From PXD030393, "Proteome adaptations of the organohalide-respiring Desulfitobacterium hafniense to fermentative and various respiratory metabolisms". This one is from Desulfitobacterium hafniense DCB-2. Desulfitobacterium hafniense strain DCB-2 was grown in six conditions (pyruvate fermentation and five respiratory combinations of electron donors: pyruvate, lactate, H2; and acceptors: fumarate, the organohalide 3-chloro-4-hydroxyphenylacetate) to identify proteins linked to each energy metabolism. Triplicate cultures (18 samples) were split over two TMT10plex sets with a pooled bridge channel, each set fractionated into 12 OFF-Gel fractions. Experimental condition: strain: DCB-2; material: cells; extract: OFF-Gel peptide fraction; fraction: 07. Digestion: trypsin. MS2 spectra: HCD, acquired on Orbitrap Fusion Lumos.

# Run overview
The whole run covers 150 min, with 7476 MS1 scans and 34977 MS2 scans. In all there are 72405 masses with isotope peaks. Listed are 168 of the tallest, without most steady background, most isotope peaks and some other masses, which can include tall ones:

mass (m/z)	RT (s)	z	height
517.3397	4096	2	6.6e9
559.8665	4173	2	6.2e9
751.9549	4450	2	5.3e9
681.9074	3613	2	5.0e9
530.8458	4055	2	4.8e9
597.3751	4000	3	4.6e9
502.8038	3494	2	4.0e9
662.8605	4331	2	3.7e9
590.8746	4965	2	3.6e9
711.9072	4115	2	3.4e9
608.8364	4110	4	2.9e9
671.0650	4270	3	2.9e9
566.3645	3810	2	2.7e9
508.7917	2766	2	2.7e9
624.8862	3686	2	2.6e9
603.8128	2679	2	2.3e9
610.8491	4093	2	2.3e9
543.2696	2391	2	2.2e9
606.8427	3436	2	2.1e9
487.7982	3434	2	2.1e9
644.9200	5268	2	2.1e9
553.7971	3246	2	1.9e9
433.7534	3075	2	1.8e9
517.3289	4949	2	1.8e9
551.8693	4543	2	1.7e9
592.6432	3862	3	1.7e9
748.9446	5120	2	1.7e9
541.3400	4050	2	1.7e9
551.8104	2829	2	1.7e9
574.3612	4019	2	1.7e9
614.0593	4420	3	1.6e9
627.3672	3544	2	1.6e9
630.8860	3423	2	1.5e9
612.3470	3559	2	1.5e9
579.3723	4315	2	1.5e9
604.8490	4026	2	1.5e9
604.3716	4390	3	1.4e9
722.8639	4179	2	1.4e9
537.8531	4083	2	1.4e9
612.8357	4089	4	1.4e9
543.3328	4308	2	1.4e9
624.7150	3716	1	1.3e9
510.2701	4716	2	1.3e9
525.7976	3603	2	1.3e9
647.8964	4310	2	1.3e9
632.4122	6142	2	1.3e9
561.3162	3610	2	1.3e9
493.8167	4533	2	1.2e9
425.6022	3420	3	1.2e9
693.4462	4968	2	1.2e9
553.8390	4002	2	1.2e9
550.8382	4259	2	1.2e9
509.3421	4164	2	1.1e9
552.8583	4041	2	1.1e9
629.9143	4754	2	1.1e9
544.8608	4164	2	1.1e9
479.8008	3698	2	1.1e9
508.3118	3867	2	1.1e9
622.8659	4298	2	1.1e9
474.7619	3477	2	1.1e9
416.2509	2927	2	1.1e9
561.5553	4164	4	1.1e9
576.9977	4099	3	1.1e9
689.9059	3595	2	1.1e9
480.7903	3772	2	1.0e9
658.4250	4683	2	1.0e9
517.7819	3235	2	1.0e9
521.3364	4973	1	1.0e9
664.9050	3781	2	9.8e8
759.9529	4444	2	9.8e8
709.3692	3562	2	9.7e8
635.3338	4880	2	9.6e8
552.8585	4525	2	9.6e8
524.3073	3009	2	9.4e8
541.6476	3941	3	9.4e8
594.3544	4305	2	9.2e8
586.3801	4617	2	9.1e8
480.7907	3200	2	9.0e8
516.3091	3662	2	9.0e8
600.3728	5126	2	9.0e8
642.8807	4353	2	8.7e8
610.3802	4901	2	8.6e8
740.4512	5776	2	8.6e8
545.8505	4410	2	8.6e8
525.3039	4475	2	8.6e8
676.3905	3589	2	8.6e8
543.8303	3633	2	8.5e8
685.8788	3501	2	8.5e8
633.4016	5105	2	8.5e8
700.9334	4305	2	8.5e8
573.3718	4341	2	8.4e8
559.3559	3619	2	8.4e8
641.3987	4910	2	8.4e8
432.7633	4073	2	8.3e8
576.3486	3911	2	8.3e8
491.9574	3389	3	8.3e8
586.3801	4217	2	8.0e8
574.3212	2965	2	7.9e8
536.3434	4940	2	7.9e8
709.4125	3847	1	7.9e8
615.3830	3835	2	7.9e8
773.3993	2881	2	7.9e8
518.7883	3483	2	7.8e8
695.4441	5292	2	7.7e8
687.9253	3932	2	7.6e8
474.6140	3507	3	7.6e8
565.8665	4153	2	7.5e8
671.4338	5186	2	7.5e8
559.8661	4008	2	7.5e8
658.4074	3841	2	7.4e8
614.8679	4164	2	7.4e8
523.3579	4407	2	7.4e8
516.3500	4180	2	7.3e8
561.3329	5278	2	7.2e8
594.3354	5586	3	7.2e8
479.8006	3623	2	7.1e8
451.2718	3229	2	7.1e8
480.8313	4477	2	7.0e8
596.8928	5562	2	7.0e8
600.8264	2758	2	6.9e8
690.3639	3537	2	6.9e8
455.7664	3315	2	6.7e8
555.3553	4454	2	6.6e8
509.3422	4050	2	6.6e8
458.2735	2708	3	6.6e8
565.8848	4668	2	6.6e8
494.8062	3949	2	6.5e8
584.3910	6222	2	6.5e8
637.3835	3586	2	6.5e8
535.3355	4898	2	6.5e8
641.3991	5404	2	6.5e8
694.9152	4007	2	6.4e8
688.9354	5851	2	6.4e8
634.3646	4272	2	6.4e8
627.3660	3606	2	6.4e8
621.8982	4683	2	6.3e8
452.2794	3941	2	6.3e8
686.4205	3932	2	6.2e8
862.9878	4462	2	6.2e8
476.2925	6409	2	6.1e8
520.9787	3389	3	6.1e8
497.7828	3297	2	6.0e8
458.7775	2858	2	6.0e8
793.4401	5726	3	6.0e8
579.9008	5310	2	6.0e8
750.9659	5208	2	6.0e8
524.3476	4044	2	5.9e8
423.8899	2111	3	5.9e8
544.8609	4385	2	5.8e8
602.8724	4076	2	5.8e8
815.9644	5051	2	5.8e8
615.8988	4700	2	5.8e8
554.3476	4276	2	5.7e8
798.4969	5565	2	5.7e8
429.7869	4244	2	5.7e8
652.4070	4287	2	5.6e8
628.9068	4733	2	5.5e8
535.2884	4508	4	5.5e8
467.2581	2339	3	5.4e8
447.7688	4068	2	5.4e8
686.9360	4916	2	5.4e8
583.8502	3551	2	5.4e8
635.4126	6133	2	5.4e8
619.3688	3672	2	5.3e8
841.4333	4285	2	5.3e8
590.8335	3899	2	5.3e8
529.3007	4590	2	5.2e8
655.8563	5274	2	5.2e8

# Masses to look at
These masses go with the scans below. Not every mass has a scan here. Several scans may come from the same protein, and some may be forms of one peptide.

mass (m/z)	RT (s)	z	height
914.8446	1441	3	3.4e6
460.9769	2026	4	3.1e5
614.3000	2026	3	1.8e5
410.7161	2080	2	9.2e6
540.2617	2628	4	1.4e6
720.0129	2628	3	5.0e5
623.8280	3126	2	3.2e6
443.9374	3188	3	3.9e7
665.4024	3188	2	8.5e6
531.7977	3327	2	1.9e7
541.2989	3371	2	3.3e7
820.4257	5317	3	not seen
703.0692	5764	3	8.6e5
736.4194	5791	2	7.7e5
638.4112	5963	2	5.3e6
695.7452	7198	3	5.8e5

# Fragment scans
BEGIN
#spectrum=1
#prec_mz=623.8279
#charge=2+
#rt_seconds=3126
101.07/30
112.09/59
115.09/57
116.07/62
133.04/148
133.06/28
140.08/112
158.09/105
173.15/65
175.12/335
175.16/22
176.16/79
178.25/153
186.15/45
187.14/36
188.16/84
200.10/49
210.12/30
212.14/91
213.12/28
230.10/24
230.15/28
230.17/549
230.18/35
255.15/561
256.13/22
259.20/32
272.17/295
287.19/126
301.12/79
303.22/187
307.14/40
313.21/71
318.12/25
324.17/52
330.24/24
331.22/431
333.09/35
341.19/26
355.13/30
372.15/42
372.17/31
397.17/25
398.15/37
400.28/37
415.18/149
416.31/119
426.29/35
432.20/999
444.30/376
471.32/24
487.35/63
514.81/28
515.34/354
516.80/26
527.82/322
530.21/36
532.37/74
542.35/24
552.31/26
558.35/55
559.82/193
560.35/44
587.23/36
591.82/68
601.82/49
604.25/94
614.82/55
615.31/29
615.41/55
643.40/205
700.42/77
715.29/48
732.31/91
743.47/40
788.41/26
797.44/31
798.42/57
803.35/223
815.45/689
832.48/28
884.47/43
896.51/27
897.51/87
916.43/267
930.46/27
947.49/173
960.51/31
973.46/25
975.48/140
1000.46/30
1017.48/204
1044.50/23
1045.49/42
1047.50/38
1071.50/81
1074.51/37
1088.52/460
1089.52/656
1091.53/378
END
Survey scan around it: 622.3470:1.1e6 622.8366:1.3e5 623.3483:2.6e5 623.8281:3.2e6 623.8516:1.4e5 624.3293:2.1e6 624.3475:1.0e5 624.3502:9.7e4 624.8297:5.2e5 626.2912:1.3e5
Proposed peptide: [TMT6plex]-TLAQGDC[Carbamidomethyl]PR - 99%
Protein: SAM-dependent methyltransferase (Dhaf_2731, B8FWE5)
Ion assignments:
101.07 → immonium Q
112.09 → immonium R-NH3
133.04 → immonium C(cam)
158.09 → y1-NH3
175.12 → y1
200.10 → int AQ
230.17 → whole tag
255.15 → y2-NH3
272.17 → y2
301.12 → int QGD
303.22 → a1
331.22 → b1
333.09 → int GDC[Carbamidomethyl]
372.15 → int AQGD
415.18 → y3-NH3
416.31 → a2
426.29 → b2-H2O
432.20 → y3
444.30 → b2
487.35 → a3
515.34 → b3
530.21 → y4-NH3
587.23 → y5-NH3
604.25 → y5
614.82 → prec-H2O^2+
615.31 → prec-NH3^2+
615.41 → a4
643.40 → b4
700.42 → b5
715.29 → y6-NH3
732.31 → y6
797.44 → b6-H2O
798.42 → b6-NH3
803.35 → y7
815.45 → b6
916.43 → y8
947.49 → a7
975.48 → b7

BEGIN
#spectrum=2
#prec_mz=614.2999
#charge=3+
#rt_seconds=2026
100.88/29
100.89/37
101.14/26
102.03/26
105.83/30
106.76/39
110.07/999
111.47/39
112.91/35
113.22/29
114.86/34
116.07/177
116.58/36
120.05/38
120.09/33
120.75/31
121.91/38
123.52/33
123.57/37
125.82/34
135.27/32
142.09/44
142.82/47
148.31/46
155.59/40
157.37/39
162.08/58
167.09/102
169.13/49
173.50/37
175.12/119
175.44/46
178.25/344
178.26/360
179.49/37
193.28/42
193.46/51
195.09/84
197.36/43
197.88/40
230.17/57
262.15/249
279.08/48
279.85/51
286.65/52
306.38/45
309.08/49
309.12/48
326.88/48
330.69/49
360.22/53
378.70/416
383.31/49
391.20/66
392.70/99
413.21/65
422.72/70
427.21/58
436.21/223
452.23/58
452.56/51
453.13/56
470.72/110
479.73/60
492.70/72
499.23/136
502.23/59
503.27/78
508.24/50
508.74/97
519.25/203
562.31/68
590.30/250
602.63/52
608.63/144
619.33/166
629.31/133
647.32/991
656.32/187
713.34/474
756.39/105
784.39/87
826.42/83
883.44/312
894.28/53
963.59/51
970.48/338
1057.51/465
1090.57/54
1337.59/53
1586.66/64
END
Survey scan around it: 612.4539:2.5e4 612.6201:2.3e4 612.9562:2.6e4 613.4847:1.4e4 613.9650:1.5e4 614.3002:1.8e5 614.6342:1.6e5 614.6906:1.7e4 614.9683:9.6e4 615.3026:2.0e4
Proposed peptide: [TMT6plex]-ESGSGHSSGLGHQESR - 99%
Protein: Hornerin (HRNR, Q86YZ3, Homo sapiens), a common contaminant
Ion assignments:
110.07 → immonium H
167.09 → int GH-CO
175.12 → y1
195.09 → int GH
230.17 → whole tag
262.15 → y2
391.20 → y3
392.70 → b6^2+
427.21 → b7-H2O^2+
436.21 → b7^2+
470.72 → b8-H2O^2+
479.73 → b8^2+
499.23 → b9-H2O^2+
502.23 → y4-NH3
503.27 → b3
508.24 → b9^2+
519.25 → y4
562.31 → a4
590.30 → b4
619.33 → a5
629.31 → b5-H2O
647.32 → b5
656.32 → y5
713.34 → y6
756.39 → a6
784.39 → b6
826.42 → y7
883.44 → y8
970.48 → y9
1057.51 → y10

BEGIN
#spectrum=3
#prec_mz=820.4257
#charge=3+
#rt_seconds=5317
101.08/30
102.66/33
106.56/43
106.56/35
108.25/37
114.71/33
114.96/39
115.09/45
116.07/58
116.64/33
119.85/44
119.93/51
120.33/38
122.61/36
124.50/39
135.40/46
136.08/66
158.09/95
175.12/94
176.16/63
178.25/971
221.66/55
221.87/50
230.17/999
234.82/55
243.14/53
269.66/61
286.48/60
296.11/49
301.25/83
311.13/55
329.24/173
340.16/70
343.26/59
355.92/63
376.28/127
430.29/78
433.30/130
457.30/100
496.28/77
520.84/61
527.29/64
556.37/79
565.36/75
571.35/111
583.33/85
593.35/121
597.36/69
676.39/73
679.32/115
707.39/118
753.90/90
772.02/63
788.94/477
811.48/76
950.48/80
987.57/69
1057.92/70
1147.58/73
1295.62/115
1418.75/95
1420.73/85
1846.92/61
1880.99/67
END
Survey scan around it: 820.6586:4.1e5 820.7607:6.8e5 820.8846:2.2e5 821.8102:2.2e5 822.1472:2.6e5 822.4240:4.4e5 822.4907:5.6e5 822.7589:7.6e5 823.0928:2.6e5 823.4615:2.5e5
Proposed peptide: no peptide assigned

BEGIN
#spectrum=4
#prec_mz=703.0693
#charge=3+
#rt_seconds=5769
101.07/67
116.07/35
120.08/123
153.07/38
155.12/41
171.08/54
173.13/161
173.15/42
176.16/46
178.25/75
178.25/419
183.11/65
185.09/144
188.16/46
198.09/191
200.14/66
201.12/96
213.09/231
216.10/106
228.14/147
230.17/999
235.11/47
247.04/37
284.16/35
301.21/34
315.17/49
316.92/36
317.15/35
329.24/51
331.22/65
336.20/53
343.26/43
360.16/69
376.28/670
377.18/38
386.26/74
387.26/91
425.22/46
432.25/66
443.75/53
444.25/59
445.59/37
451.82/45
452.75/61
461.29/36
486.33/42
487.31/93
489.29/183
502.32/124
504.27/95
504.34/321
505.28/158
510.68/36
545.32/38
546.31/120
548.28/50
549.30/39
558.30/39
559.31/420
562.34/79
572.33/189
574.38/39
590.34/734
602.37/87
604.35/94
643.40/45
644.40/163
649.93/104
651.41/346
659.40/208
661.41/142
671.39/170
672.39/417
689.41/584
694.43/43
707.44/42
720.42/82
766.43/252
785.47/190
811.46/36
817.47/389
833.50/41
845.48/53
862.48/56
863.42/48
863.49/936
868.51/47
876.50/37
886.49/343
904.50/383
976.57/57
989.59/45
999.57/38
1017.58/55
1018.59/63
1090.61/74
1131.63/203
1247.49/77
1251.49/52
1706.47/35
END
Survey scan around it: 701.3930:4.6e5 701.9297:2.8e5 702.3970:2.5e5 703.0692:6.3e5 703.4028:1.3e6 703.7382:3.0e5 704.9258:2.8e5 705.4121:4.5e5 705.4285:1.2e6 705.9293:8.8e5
Proposed peptide: [TMT6plex]-TGTTVQSINLPDFQK[TMT6plex] - 99%
Protein: Restriction modification system DNA specificity domain protein (Dhaf_3953, B8FSH8)
Ion assignments:
101.07 → immonium Q
120.08 → immonium F
173.13 → int TV-CO
183.11 → int TV-H2O
185.09 → int PD-CO
198.09 → int QS-H2O
200.14 → int VQ-CO
201.12 → int TV
213.09 → int PD
216.10 → int QS
228.14 → int VQ
230.17 → whole tag
315.17 → int VQS
331.22 → b1
360.16 → int PDF
376.28 → y1
432.25 → y5^2+
461.29 → a3
486.33 → y2-H2O
487.31 → y2-NH3
489.29 → b3
504.34 → y2
562.34 → a4
572.33 → b4-H2O
590.34 → b4
651.41 → y3
661.41 → a5
671.39 → b5-H2O
689.41 → b5
766.43 → y4
817.47 → b6
845.48 → y5-H2O
863.49 → y5
876.50 → a7
886.49 → b7-H2O
904.50 → b7
976.57 → y6
989.59 → a8
999.57 → b8-H2O
1017.58 → b8
1018.59 → b8 M+1
1090.61 → y7
1131.63 → b9

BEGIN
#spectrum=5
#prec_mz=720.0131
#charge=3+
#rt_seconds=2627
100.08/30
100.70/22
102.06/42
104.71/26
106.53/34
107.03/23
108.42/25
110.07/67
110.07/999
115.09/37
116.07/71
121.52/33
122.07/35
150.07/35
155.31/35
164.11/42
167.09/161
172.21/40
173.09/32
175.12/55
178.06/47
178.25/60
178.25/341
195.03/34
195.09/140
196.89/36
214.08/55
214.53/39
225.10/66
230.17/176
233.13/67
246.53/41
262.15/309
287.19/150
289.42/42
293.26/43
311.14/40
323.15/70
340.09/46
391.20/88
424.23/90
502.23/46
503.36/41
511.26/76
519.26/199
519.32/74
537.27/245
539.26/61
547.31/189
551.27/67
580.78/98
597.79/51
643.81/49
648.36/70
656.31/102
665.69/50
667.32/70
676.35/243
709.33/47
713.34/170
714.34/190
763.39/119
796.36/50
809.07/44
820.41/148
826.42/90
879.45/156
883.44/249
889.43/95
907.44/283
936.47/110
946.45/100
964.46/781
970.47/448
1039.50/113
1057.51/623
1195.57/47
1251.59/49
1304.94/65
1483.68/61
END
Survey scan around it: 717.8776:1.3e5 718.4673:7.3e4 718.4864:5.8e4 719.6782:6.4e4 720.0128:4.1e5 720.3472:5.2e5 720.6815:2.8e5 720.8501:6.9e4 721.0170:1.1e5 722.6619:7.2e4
Relative to scan 2, the neutral mass is about 317.14 Da heavier. The peaks in common include that scan's y3, y4, y5, y6, y7, y8, y9 and y10. Shifted by that mass, divided by the ion's charge: scan 2's b3 to 820.41 (b6 here), b4 to 907.44 (b7 here), b5 to 964.46 (b8 here), b6^2+ to 551.27 (b9^2+ here).
Proposed peptide: [TMT6plex]-GPYESGSGHSSGLGHQESR - 99%
Protein: Hornerin (HRNR, Q86YZ3, Homo sapiens), a common contaminant
Ion assignments:
102.06 → immonium E
110.07 → immonium H
167.09 → int GH-CO
175.12 → y1
195.09 → int GH
225.10 → int HS
230.17 → whole tag
262.15 → y2
287.19 → b1
323.15 → int GHQ
391.20 → y3
502.23 → y4-NH3
519.26 → y4
519.32 → a3
547.31 → b3
551.27 → b9^2+
597.79 → y11^2+
648.36 → a4
656.31 → y5
676.35 → b4
713.34 → y6
714.34 → prec-NH3^3+
763.39 → b5
820.41 → b6
826.42 → y7
879.45 → a7
883.44 → y8
889.43 → b7-H2O
907.44 → b7
936.47 → a8
946.45 → b8-H2O
964.46 → b8
970.47 → y9
1039.50 → y10-H2O
1057.51 → y10
1251.59 → y12

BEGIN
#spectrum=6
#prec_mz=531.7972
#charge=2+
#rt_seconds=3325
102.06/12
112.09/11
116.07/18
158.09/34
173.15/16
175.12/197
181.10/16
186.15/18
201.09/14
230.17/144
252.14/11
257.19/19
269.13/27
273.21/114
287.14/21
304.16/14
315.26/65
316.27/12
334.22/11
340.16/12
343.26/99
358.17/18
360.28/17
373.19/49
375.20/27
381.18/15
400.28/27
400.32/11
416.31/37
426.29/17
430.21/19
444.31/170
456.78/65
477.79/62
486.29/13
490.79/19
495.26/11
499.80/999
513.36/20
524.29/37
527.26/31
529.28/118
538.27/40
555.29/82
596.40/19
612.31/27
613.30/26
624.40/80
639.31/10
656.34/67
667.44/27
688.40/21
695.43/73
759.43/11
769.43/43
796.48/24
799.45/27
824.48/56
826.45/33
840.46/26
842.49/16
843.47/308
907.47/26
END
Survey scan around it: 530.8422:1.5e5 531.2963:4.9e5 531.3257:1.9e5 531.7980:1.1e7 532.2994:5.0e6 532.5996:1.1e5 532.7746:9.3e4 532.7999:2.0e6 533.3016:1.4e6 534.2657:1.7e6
Proposed peptide: [TMT6plex]-LTPM[Oxidation]AER - 99%
Protein: Probable membrane transporter protein (Dhaf_3160, B8G1D0)
Ion assignments:
102.06 → immonium E
112.09 → immonium R-NH3
158.09 → y1-NH3
175.12 → y1
230.17 → whole tag
287.14 → y2-NH3
304.16 → y2
315.26 → a1
343.26 → b1
358.17 → y3-NH3
375.20 → y3
416.31 → a2
426.29 → b2-H2O
444.31 → b2
499.80 → prec-CH4SO^2+
513.36 → a3
555.29 → y5-CH4SO
624.40 → b4-CH4SO
656.34 → y6-CH4SO
688.40 → b4
695.43 → b5-CH4SO
759.43 → b5
824.48 → b6-CH4SO

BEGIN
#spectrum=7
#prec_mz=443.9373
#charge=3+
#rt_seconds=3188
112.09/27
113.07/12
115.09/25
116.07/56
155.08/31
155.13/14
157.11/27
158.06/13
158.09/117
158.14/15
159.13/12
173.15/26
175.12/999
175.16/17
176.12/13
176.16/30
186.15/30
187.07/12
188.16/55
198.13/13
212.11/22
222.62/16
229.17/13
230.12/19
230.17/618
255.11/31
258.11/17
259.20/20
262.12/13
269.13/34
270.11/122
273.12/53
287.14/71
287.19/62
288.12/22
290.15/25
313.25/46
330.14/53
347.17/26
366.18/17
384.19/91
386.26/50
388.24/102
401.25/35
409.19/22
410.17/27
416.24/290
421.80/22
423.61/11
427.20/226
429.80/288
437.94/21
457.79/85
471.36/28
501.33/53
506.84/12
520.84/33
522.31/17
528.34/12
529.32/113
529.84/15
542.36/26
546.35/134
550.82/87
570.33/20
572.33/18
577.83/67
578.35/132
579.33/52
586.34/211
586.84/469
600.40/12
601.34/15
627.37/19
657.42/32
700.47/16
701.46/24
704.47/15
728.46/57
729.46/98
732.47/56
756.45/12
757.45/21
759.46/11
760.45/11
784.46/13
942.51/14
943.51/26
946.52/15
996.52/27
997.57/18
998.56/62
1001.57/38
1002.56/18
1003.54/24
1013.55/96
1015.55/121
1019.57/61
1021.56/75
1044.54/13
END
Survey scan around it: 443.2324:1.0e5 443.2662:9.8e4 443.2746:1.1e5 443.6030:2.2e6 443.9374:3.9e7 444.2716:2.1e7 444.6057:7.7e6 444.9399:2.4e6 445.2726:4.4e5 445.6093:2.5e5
Proposed peptide: [TMT6plex]-GELK[TMT6plex]PGDR - 99%
Protein: GntR domain protein (Dhaf_3404, B8FPJ0)
Ion assignments:
112.09 → immonium R-NH3
157.11 → y1-H2O
158.09 → y1-NH3
175.12 → y1
222.62 → y4^2+
230.17 → whole tag
259.20 → a1
270.11 → int PGD
273.12 → y2-NH3
287.19 → b1
290.15 → y2
330.14 → y3-NH3
347.17 → y3
388.24 → a2
401.25 → y5^2+
416.24 → b2
427.20 → y4-NH3
437.94 → prec-H2O^3+
457.79 → y6^2+
501.33 → a3
520.84 → b6^2+
522.31 → y7^2+
529.32 → b3
578.35 → b7^2+
600.40 → int ELK[TMT6plex]
627.37 → int K[TMT6plex]PGD
784.46 → y5-NH3

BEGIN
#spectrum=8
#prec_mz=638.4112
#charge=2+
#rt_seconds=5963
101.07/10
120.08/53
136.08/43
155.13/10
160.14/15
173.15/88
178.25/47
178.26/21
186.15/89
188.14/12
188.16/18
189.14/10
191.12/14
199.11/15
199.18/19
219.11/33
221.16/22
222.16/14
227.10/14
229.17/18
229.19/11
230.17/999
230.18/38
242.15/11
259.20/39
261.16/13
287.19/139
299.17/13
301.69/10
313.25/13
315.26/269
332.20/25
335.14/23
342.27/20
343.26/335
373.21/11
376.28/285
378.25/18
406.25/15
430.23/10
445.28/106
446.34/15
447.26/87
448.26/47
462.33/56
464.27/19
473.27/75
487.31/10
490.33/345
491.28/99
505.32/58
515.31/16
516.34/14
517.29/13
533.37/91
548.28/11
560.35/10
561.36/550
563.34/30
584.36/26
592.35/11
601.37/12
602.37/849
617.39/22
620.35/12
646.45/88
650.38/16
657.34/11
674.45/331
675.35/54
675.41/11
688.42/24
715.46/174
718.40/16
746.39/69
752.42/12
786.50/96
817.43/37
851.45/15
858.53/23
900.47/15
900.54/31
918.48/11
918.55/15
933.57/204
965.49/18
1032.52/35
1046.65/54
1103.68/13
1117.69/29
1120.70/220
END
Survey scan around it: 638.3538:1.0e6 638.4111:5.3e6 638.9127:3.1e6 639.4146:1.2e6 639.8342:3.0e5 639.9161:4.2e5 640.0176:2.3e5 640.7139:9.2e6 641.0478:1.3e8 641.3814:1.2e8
Proposed peptide: [TMT6plex]-IFALPEK[TMT6plex] - 99%
Protein: Probable membrane transporter protein (Dhaf_3160, B8G1D0)
Ion assignments:
120.08 → immonium F
191.12 → int FA-CO
199.11 → int PE-CO
219.11 → int FA
227.10 → int PE
230.17 → whole tag
315.26 → a1
332.20 → int FAL
343.26 → b1
376.28 → y1
462.33 → a2
487.31 → y2-H2O
490.33 → b2
505.32 → y2
533.37 → a3
561.36 → b3
584.36 → y3-H2O
602.37 → y3
646.45 → a4
674.45 → b4
715.46 → y4
786.50 → y5
900.54 → b6
933.57 → y6

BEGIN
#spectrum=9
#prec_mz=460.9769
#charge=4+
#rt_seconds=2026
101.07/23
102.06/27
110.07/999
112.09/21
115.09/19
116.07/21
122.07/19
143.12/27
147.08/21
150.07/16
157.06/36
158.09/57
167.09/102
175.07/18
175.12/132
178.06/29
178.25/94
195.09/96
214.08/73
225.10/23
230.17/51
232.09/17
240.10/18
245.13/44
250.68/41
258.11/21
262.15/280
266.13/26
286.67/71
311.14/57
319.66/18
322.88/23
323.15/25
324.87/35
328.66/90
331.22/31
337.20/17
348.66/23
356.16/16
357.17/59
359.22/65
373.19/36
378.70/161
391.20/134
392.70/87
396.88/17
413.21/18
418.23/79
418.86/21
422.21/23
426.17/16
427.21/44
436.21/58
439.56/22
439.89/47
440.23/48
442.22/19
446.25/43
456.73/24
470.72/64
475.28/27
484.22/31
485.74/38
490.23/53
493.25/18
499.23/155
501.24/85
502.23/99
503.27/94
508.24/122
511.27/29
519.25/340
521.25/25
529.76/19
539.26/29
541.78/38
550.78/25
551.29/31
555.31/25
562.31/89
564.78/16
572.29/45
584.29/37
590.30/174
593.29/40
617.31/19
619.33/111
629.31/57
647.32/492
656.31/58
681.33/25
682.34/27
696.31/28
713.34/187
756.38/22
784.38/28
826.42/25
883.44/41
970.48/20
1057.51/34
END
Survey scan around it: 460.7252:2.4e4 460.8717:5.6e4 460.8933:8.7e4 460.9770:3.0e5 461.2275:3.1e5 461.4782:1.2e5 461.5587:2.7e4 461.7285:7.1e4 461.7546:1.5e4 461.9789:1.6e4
The same neutral mass as scan 2, in a different charge state and at about the same time. The peaks in common include that scan's y3, y4, y5, y6, y7, y8, y9 and y10.
Proposed peptide: [TMT6plex]-ESGSGHSSGLGHQESR - 99%
Protein: Hornerin (HRNR, Q86YZ3, Homo sapiens), a common contaminant
Ion assignments:
101.07 → immonium Q
102.06 → immonium E
110.07 → immonium H
112.09 → immonium R-NH3
147.08 → int SS-CO
157.06 → int SS-H2O
158.09 → y1-NH3
167.09 → int GH-CO
175.07 → int SS
175.12 → y1
195.09 → int GH
214.08 → int SGS-H2O
225.10 → int HS
230.17 → whole tag
232.09 → int SGS
240.10 → int QE-H2O
245.13 → y2-NH3
258.11 → int QE
262.15 → y2
266.13 → int HQ
319.66 → y5-H2O^2+
323.15 → int GHQ
328.66 → y5^2+
331.22 → a1
348.66 → y6-NH3^2+
357.17 → y6^2+
359.22 → b1
373.19 → y3-H2O
391.20 → y3
392.70 → b6^2+
427.21 → b7-H2O^2+
436.21 → b7^2+
442.22 → y8^2+
446.25 → b2
470.72 → b8-H2O^2+
475.28 → a3
485.74 → y9^2+
499.23 → b9-H2O^2+
501.24 → y4-H2O
502.23 → y4-NH3
503.27 → b3
508.24 → b9^2+
519.25 → y4
562.31 → a4
564.78 → b10^2+
572.29 → b4-H2O
584.29 → b11-H2O^2+
590.30 → b4
593.29 → b11^2+
619.33 → a5
629.31 → b5-H2O
647.32 → b5
656.31 → y5
696.31 → y6-NH3
713.34 → y6
756.38 → a6
784.38 → b6
826.42 → y7
883.44 → y8
970.48 → y9
1057.51 → y10

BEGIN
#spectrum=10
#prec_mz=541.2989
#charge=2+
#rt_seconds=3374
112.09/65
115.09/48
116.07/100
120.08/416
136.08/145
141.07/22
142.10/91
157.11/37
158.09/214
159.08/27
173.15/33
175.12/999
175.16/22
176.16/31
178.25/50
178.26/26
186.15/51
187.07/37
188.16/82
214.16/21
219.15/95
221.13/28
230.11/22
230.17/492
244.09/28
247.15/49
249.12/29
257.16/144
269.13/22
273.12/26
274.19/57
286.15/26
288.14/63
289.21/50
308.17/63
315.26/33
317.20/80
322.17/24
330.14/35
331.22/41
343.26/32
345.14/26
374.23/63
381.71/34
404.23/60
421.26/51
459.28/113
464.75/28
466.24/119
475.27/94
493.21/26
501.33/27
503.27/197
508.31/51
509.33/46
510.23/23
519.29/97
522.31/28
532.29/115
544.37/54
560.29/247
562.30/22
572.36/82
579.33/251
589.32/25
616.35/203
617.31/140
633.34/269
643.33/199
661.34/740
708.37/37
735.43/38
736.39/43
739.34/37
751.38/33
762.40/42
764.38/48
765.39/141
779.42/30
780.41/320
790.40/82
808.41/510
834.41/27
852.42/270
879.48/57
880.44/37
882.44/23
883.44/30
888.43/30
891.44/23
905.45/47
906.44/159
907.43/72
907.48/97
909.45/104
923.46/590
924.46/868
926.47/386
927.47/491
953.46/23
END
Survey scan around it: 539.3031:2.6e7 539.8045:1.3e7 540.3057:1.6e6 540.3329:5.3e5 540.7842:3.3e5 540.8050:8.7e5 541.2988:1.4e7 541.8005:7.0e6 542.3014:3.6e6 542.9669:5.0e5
Proposed peptide: [TMT6plex]-SGEGTFVR - 99%
Protein: GntR domain protein (Dhaf_3404, B8FPJ0)
Ion assignments:
112.09 → immonium R-NH3
120.08 → immonium F
141.07 → int GT-H2O
157.11 → y1-H2O
158.09 → y1-NH3
159.08 → int GT
175.12 → y1
187.07 → int GE
219.15 → int FV-CO
221.13 → int TF-CO
230.17 → whole tag
244.09 → int GEG
247.15 → int FV
249.12 → int TF
257.16 → y2-NH3
274.19 → y2
289.21 → a1
317.20 → b1
345.14 → int GEGT
374.23 → b2
404.23 → y3-NH3
421.26 → y3
475.27 → a3
503.27 → b3
522.31 → y4
532.29 → prec-H2O^2+
560.29 → b4
562.30 → y5-NH3
579.33 → y5
633.34 → a5
643.33 → b5-H2O
661.34 → b5
708.37 → y6
765.39 → y7
780.41 → a6
790.40 → b6-H2O
808.41 → b6
879.48 → a7
907.48 → b7

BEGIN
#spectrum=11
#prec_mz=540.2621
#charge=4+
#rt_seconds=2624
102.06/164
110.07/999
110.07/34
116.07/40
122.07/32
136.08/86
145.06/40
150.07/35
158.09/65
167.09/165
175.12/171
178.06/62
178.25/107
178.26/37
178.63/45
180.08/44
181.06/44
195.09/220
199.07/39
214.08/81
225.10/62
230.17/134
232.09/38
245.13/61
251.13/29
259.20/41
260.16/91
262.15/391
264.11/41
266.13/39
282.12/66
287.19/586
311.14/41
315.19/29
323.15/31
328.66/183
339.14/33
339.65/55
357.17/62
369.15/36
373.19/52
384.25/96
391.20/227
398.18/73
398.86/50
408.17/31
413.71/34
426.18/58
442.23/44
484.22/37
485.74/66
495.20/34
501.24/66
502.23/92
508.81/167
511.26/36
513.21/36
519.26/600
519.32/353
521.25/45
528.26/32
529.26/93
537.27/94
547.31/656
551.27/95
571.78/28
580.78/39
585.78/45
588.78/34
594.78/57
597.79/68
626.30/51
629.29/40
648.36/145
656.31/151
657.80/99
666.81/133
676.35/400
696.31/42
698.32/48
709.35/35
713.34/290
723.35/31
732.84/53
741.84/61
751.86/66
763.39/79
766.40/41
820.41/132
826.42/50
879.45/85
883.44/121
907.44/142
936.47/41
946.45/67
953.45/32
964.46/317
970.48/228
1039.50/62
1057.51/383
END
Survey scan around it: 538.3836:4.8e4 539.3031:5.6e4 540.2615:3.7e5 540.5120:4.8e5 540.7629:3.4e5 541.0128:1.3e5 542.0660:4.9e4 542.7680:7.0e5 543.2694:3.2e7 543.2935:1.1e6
Same neutral mass as scan 5, at another charge and at about the same time. Recurring here: scan 5's y4, y5, y6, y7, y8, y9, y10 and y11^2+.
Proposed peptide: [TMT6plex]-GPYESGSGHSSGLGHQESR - 99%
Protein: Hornerin (HRNR, Q86YZ3, Homo sapiens), a common contaminant
Ion assignments:
102.06 → immonium E
110.07 → immonium H
136.08 → immonium Y
145.06 → int SG
158.09 → y1-NH3
167.09 → int GH-CO
175.12 → y1
195.09 → int GH
214.08 → int SGS-H2O
225.10 → int HS
230.17 → whole tag
232.09 → int SGS
245.13 → y2-NH3
251.13 → y4-H2O^2+
259.20 → a1
262.15 → y2
264.11 → int SGH-H2O
266.13 → int HQ
282.12 → int SGH
287.19 → b1
323.15 → int GHQ
328.66 → y5^2+
339.14 → int GSGH
357.17 → y6^2+
369.15 → int SGHS
373.19 → y3-H2O
384.25 → b2
391.20 → y3
398.86 → y11^3+
413.71 → y7^2+
442.23 → y8^2+
485.74 → y9^2+
501.24 → y4-H2O
502.23 → y4-NH3
519.26 → y4
519.32 → a3
529.26 → y10^2+
547.31 → b3
551.27 → b9^2+
585.78 → b10-H2O^2+
588.78 → y11-H2O^2+
594.78 → b10^2+
597.79 → y11^2+
626.30 → y12^2+
629.29 → b11-H2O^2+
648.36 → a4
656.31 → y5
657.80 → b12-H2O^2+
666.81 → b12^2+
676.35 → b4
696.31 → y6-NH3
698.32 → y14^2+
713.34 → y6
723.35 → b13^2+
732.84 → y15-H2O^2+
741.84 → y15^2+
751.86 → b14^2+
763.39 → b5
820.41 → b6
826.42 → y7
879.45 → a7
883.44 → y8
907.44 → b7
936.47 → a8
946.45 → b8-H2O
953.45 → y9-NH3
964.46 → b8
970.48 → y9
1039.50 → y10-H2O
1057.51 → y10

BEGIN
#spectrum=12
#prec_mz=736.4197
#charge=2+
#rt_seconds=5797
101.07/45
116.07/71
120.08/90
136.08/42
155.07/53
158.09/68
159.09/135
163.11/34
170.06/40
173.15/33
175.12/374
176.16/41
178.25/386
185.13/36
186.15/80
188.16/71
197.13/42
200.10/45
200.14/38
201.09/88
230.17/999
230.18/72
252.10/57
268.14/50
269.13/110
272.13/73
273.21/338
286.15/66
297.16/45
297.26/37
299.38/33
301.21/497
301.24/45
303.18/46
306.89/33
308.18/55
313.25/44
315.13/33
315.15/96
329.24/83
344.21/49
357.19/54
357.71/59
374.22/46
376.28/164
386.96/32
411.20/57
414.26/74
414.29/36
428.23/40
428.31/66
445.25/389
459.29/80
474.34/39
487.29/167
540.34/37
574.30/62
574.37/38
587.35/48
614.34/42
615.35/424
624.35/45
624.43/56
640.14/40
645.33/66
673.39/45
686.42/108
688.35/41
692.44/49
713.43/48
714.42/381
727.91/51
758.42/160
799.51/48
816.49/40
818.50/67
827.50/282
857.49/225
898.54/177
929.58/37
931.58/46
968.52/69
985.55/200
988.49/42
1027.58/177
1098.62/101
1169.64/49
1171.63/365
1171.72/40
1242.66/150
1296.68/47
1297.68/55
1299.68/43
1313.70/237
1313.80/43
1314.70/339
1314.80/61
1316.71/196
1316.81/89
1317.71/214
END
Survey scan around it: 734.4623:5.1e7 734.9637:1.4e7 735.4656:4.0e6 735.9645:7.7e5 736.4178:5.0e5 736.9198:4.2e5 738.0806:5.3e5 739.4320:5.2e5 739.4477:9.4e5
Proposed peptide: [TMT6plex]-AWQVLAEAAQR - 99%
Protein: SAM-dependent methyltransferase (Dhaf_2731, B8FWE5)
Ion assignments:
101.07 → immonium Q
158.09 → y1-NH3
159.09 → immonium W
175.12 → y1
185.13 → int LA
200.10 → int AQ
201.09 → int AE
230.17 → whole tag
272.13 → int AEA
273.21 → a1
286.15 → y2-NH3
301.21 → b1
303.18 → y2
315.15 → int WQ
357.19 → y3-NH3
374.22 → y3
428.23 → y4-NH3
445.25 → y4
459.29 → a2
487.29 → b2
574.30 → y5
587.35 → a3
615.35 → b3
645.33 → y6
686.42 → a4
714.42 → b4
727.91 → prec-NH3^2+
758.42 → y7
799.51 → a5
827.50 → b5
857.49 → y8
898.54 → b6
968.52 → y9-NH3
985.55 → y9
1027.58 → b7
1098.62 → b8
1171.63 → y10

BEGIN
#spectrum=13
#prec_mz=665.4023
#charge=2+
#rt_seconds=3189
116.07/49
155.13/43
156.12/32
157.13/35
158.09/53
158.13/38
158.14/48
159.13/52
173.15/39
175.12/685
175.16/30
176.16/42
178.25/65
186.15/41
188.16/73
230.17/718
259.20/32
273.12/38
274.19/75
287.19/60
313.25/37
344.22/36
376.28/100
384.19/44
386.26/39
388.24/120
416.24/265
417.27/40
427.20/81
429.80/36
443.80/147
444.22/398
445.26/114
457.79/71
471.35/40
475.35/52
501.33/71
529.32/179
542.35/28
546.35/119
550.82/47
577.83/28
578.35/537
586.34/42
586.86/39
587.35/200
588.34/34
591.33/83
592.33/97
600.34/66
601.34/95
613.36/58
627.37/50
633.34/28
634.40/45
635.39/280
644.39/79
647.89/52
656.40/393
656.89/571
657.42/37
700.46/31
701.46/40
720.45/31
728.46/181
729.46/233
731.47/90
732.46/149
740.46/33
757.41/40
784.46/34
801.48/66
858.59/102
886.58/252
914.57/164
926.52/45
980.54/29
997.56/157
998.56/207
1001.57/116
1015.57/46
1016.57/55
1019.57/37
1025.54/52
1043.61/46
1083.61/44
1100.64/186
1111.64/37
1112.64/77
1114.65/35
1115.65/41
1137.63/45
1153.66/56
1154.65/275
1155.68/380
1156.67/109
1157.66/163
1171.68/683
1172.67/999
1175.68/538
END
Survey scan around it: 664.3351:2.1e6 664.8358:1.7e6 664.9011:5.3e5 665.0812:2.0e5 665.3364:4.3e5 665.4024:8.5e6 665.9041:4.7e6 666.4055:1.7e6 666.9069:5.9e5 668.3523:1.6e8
Same neutral mass as scan 7, at another charge and at about the same time. Shared peaks include scan 7's b1, b2, b3, b7^2+, y1 and y6^2+.
Proposed peptide: [TMT6plex]-GELK[TMT6plex]PGDR - 90%
Protein: GntR domain protein (Dhaf_3404, B8FPJ0)
Ion assignments:
158.09 → y1-NH3
175.12 → y1
230.17 → whole tag
259.20 → a1
273.12 → y2-NH3
287.19 → b1
388.24 → a2
416.24 → b2
427.20 → y4-NH3
443.80 → b4^2+
444.22 → y4
457.79 → y6^2+
501.33 → a3
529.32 → b3
578.35 → b7^2+
627.37 → int K[TMT6plex]PGD
656.40 → prec-H2O^2+
656.89 → prec-NH3^2+
784.46 → y5-NH3
801.48 → y5
858.59 → a4
886.58 → b4
914.57 → y6
1043.61 → y7
1155.68 → b7

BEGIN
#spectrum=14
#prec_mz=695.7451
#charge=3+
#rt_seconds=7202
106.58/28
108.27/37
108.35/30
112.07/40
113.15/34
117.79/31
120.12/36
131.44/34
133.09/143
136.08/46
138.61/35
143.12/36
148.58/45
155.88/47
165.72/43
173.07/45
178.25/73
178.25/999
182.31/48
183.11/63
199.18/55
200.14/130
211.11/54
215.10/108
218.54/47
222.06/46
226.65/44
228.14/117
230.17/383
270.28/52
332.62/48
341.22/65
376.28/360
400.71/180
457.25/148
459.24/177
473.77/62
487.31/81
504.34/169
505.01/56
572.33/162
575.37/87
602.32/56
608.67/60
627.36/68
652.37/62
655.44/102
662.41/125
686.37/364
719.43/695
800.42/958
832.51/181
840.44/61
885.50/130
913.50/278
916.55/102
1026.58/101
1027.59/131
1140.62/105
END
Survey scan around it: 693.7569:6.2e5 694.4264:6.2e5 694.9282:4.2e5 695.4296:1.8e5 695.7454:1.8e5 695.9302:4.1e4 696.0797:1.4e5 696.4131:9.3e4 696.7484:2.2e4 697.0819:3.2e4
Proposed peptide: [TMT6plex]-NDLNNILNLIGSAQK[TMT6plex] - 99%
Protein: Iron-containing alcohol dehydrogenase (Dhaf_2180, B8FSK3)
Ion assignments:
200.14 → int LN-CO
228.14 → int LN
230.17 → whole tag
341.22 → int NIL
376.28 → y1
459.24 → b2
487.31 → y2-NH3
504.34 → y2
572.33 → b3
575.37 → y3
662.41 → y4
686.37 → b4
719.43 → y5
800.42 → b5
832.51 → y6
885.50 → a6
913.50 → b6
1026.58 → b7
1140.62 → b8

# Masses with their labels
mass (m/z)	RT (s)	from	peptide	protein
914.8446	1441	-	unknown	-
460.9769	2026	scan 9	[TMT6plex]-ESGSGHSSGLGHQESR	HRNR of Homo sapiens, a contaminant
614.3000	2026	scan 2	[TMT6plex]-ESGSGHSSGLGHQESR	HRNR of Homo sapiens, a contaminant
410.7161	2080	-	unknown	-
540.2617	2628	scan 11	[TMT6plex]-GPYESGSGHSSGLGHQESR	HRNR of Homo sapiens, a contaminant
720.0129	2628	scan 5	[TMT6plex]-GPYESGSGHSSGLGHQESR	HRNR of Homo sapiens, a contaminant
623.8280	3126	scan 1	[TMT6plex]-TLAQGDC[Carbamidomethyl]PR	SAM-dependent methyltransferase (B8FWE5)
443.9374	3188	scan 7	[TMT6plex]-GELK[TMT6plex]PGDR	GntR domain protein (B8FPJ0)
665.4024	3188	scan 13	[TMT6plex]-GELK[TMT6plex]PGDR	GntR domain protein (B8FPJ0)
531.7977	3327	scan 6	[TMT6plex]-LTPM[Oxidation]AER	Probable membrane transporter protein (B8G1D0)
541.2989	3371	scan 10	[TMT6plex]-SGEGTFVR	GntR domain protein (B8FPJ0)
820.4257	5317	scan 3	unknown	-
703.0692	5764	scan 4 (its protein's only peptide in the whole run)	[TMT6plex]-TGTTVQSINLPDFQK[TMT6plex]	Restriction modification system DNA specificity domain protein (B8FSH8) (rests on one peptide)
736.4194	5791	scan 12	[TMT6plex]-AWQVLAEAAQR	SAM-dependent methyltransferase (B8FWE5)
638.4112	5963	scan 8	[TMT6plex]-IFALPEK[TMT6plex]	Probable membrane transporter protein (B8G1D0)
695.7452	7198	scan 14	[TMT6plex]-NDLNNILNLIGSAQK[TMT6plex]	Iron-containing alcohol dehydrogenase (B8FSK3)

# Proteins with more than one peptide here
- Scans 1 and 12: 2 peptides of SAM-dependent methyltransferase (Dhaf_2731, B8FWE5). These scans cover residues 146-154 and 163-173 of its 279 residues.
- Scans 2, 5, 9 and 11: 2 peptides of Hornerin (HRNR, Q86YZ3, Homo sapiens), a common contaminant. These scans cover residues 572-590 of its 2850 residues.
- Scans 6 and 8: 2 peptides of Probable membrane transporter protein (Dhaf_3160, B8G1D0). These scans cover residues 214-220 and 358-364 of its 443 residues.
- Scans 7, 10 and 13: 2 peptides of GntR domain protein (Dhaf_3404, B8FPJ0). These scans cover residues 26-33 and 68-75 of its 245 residues.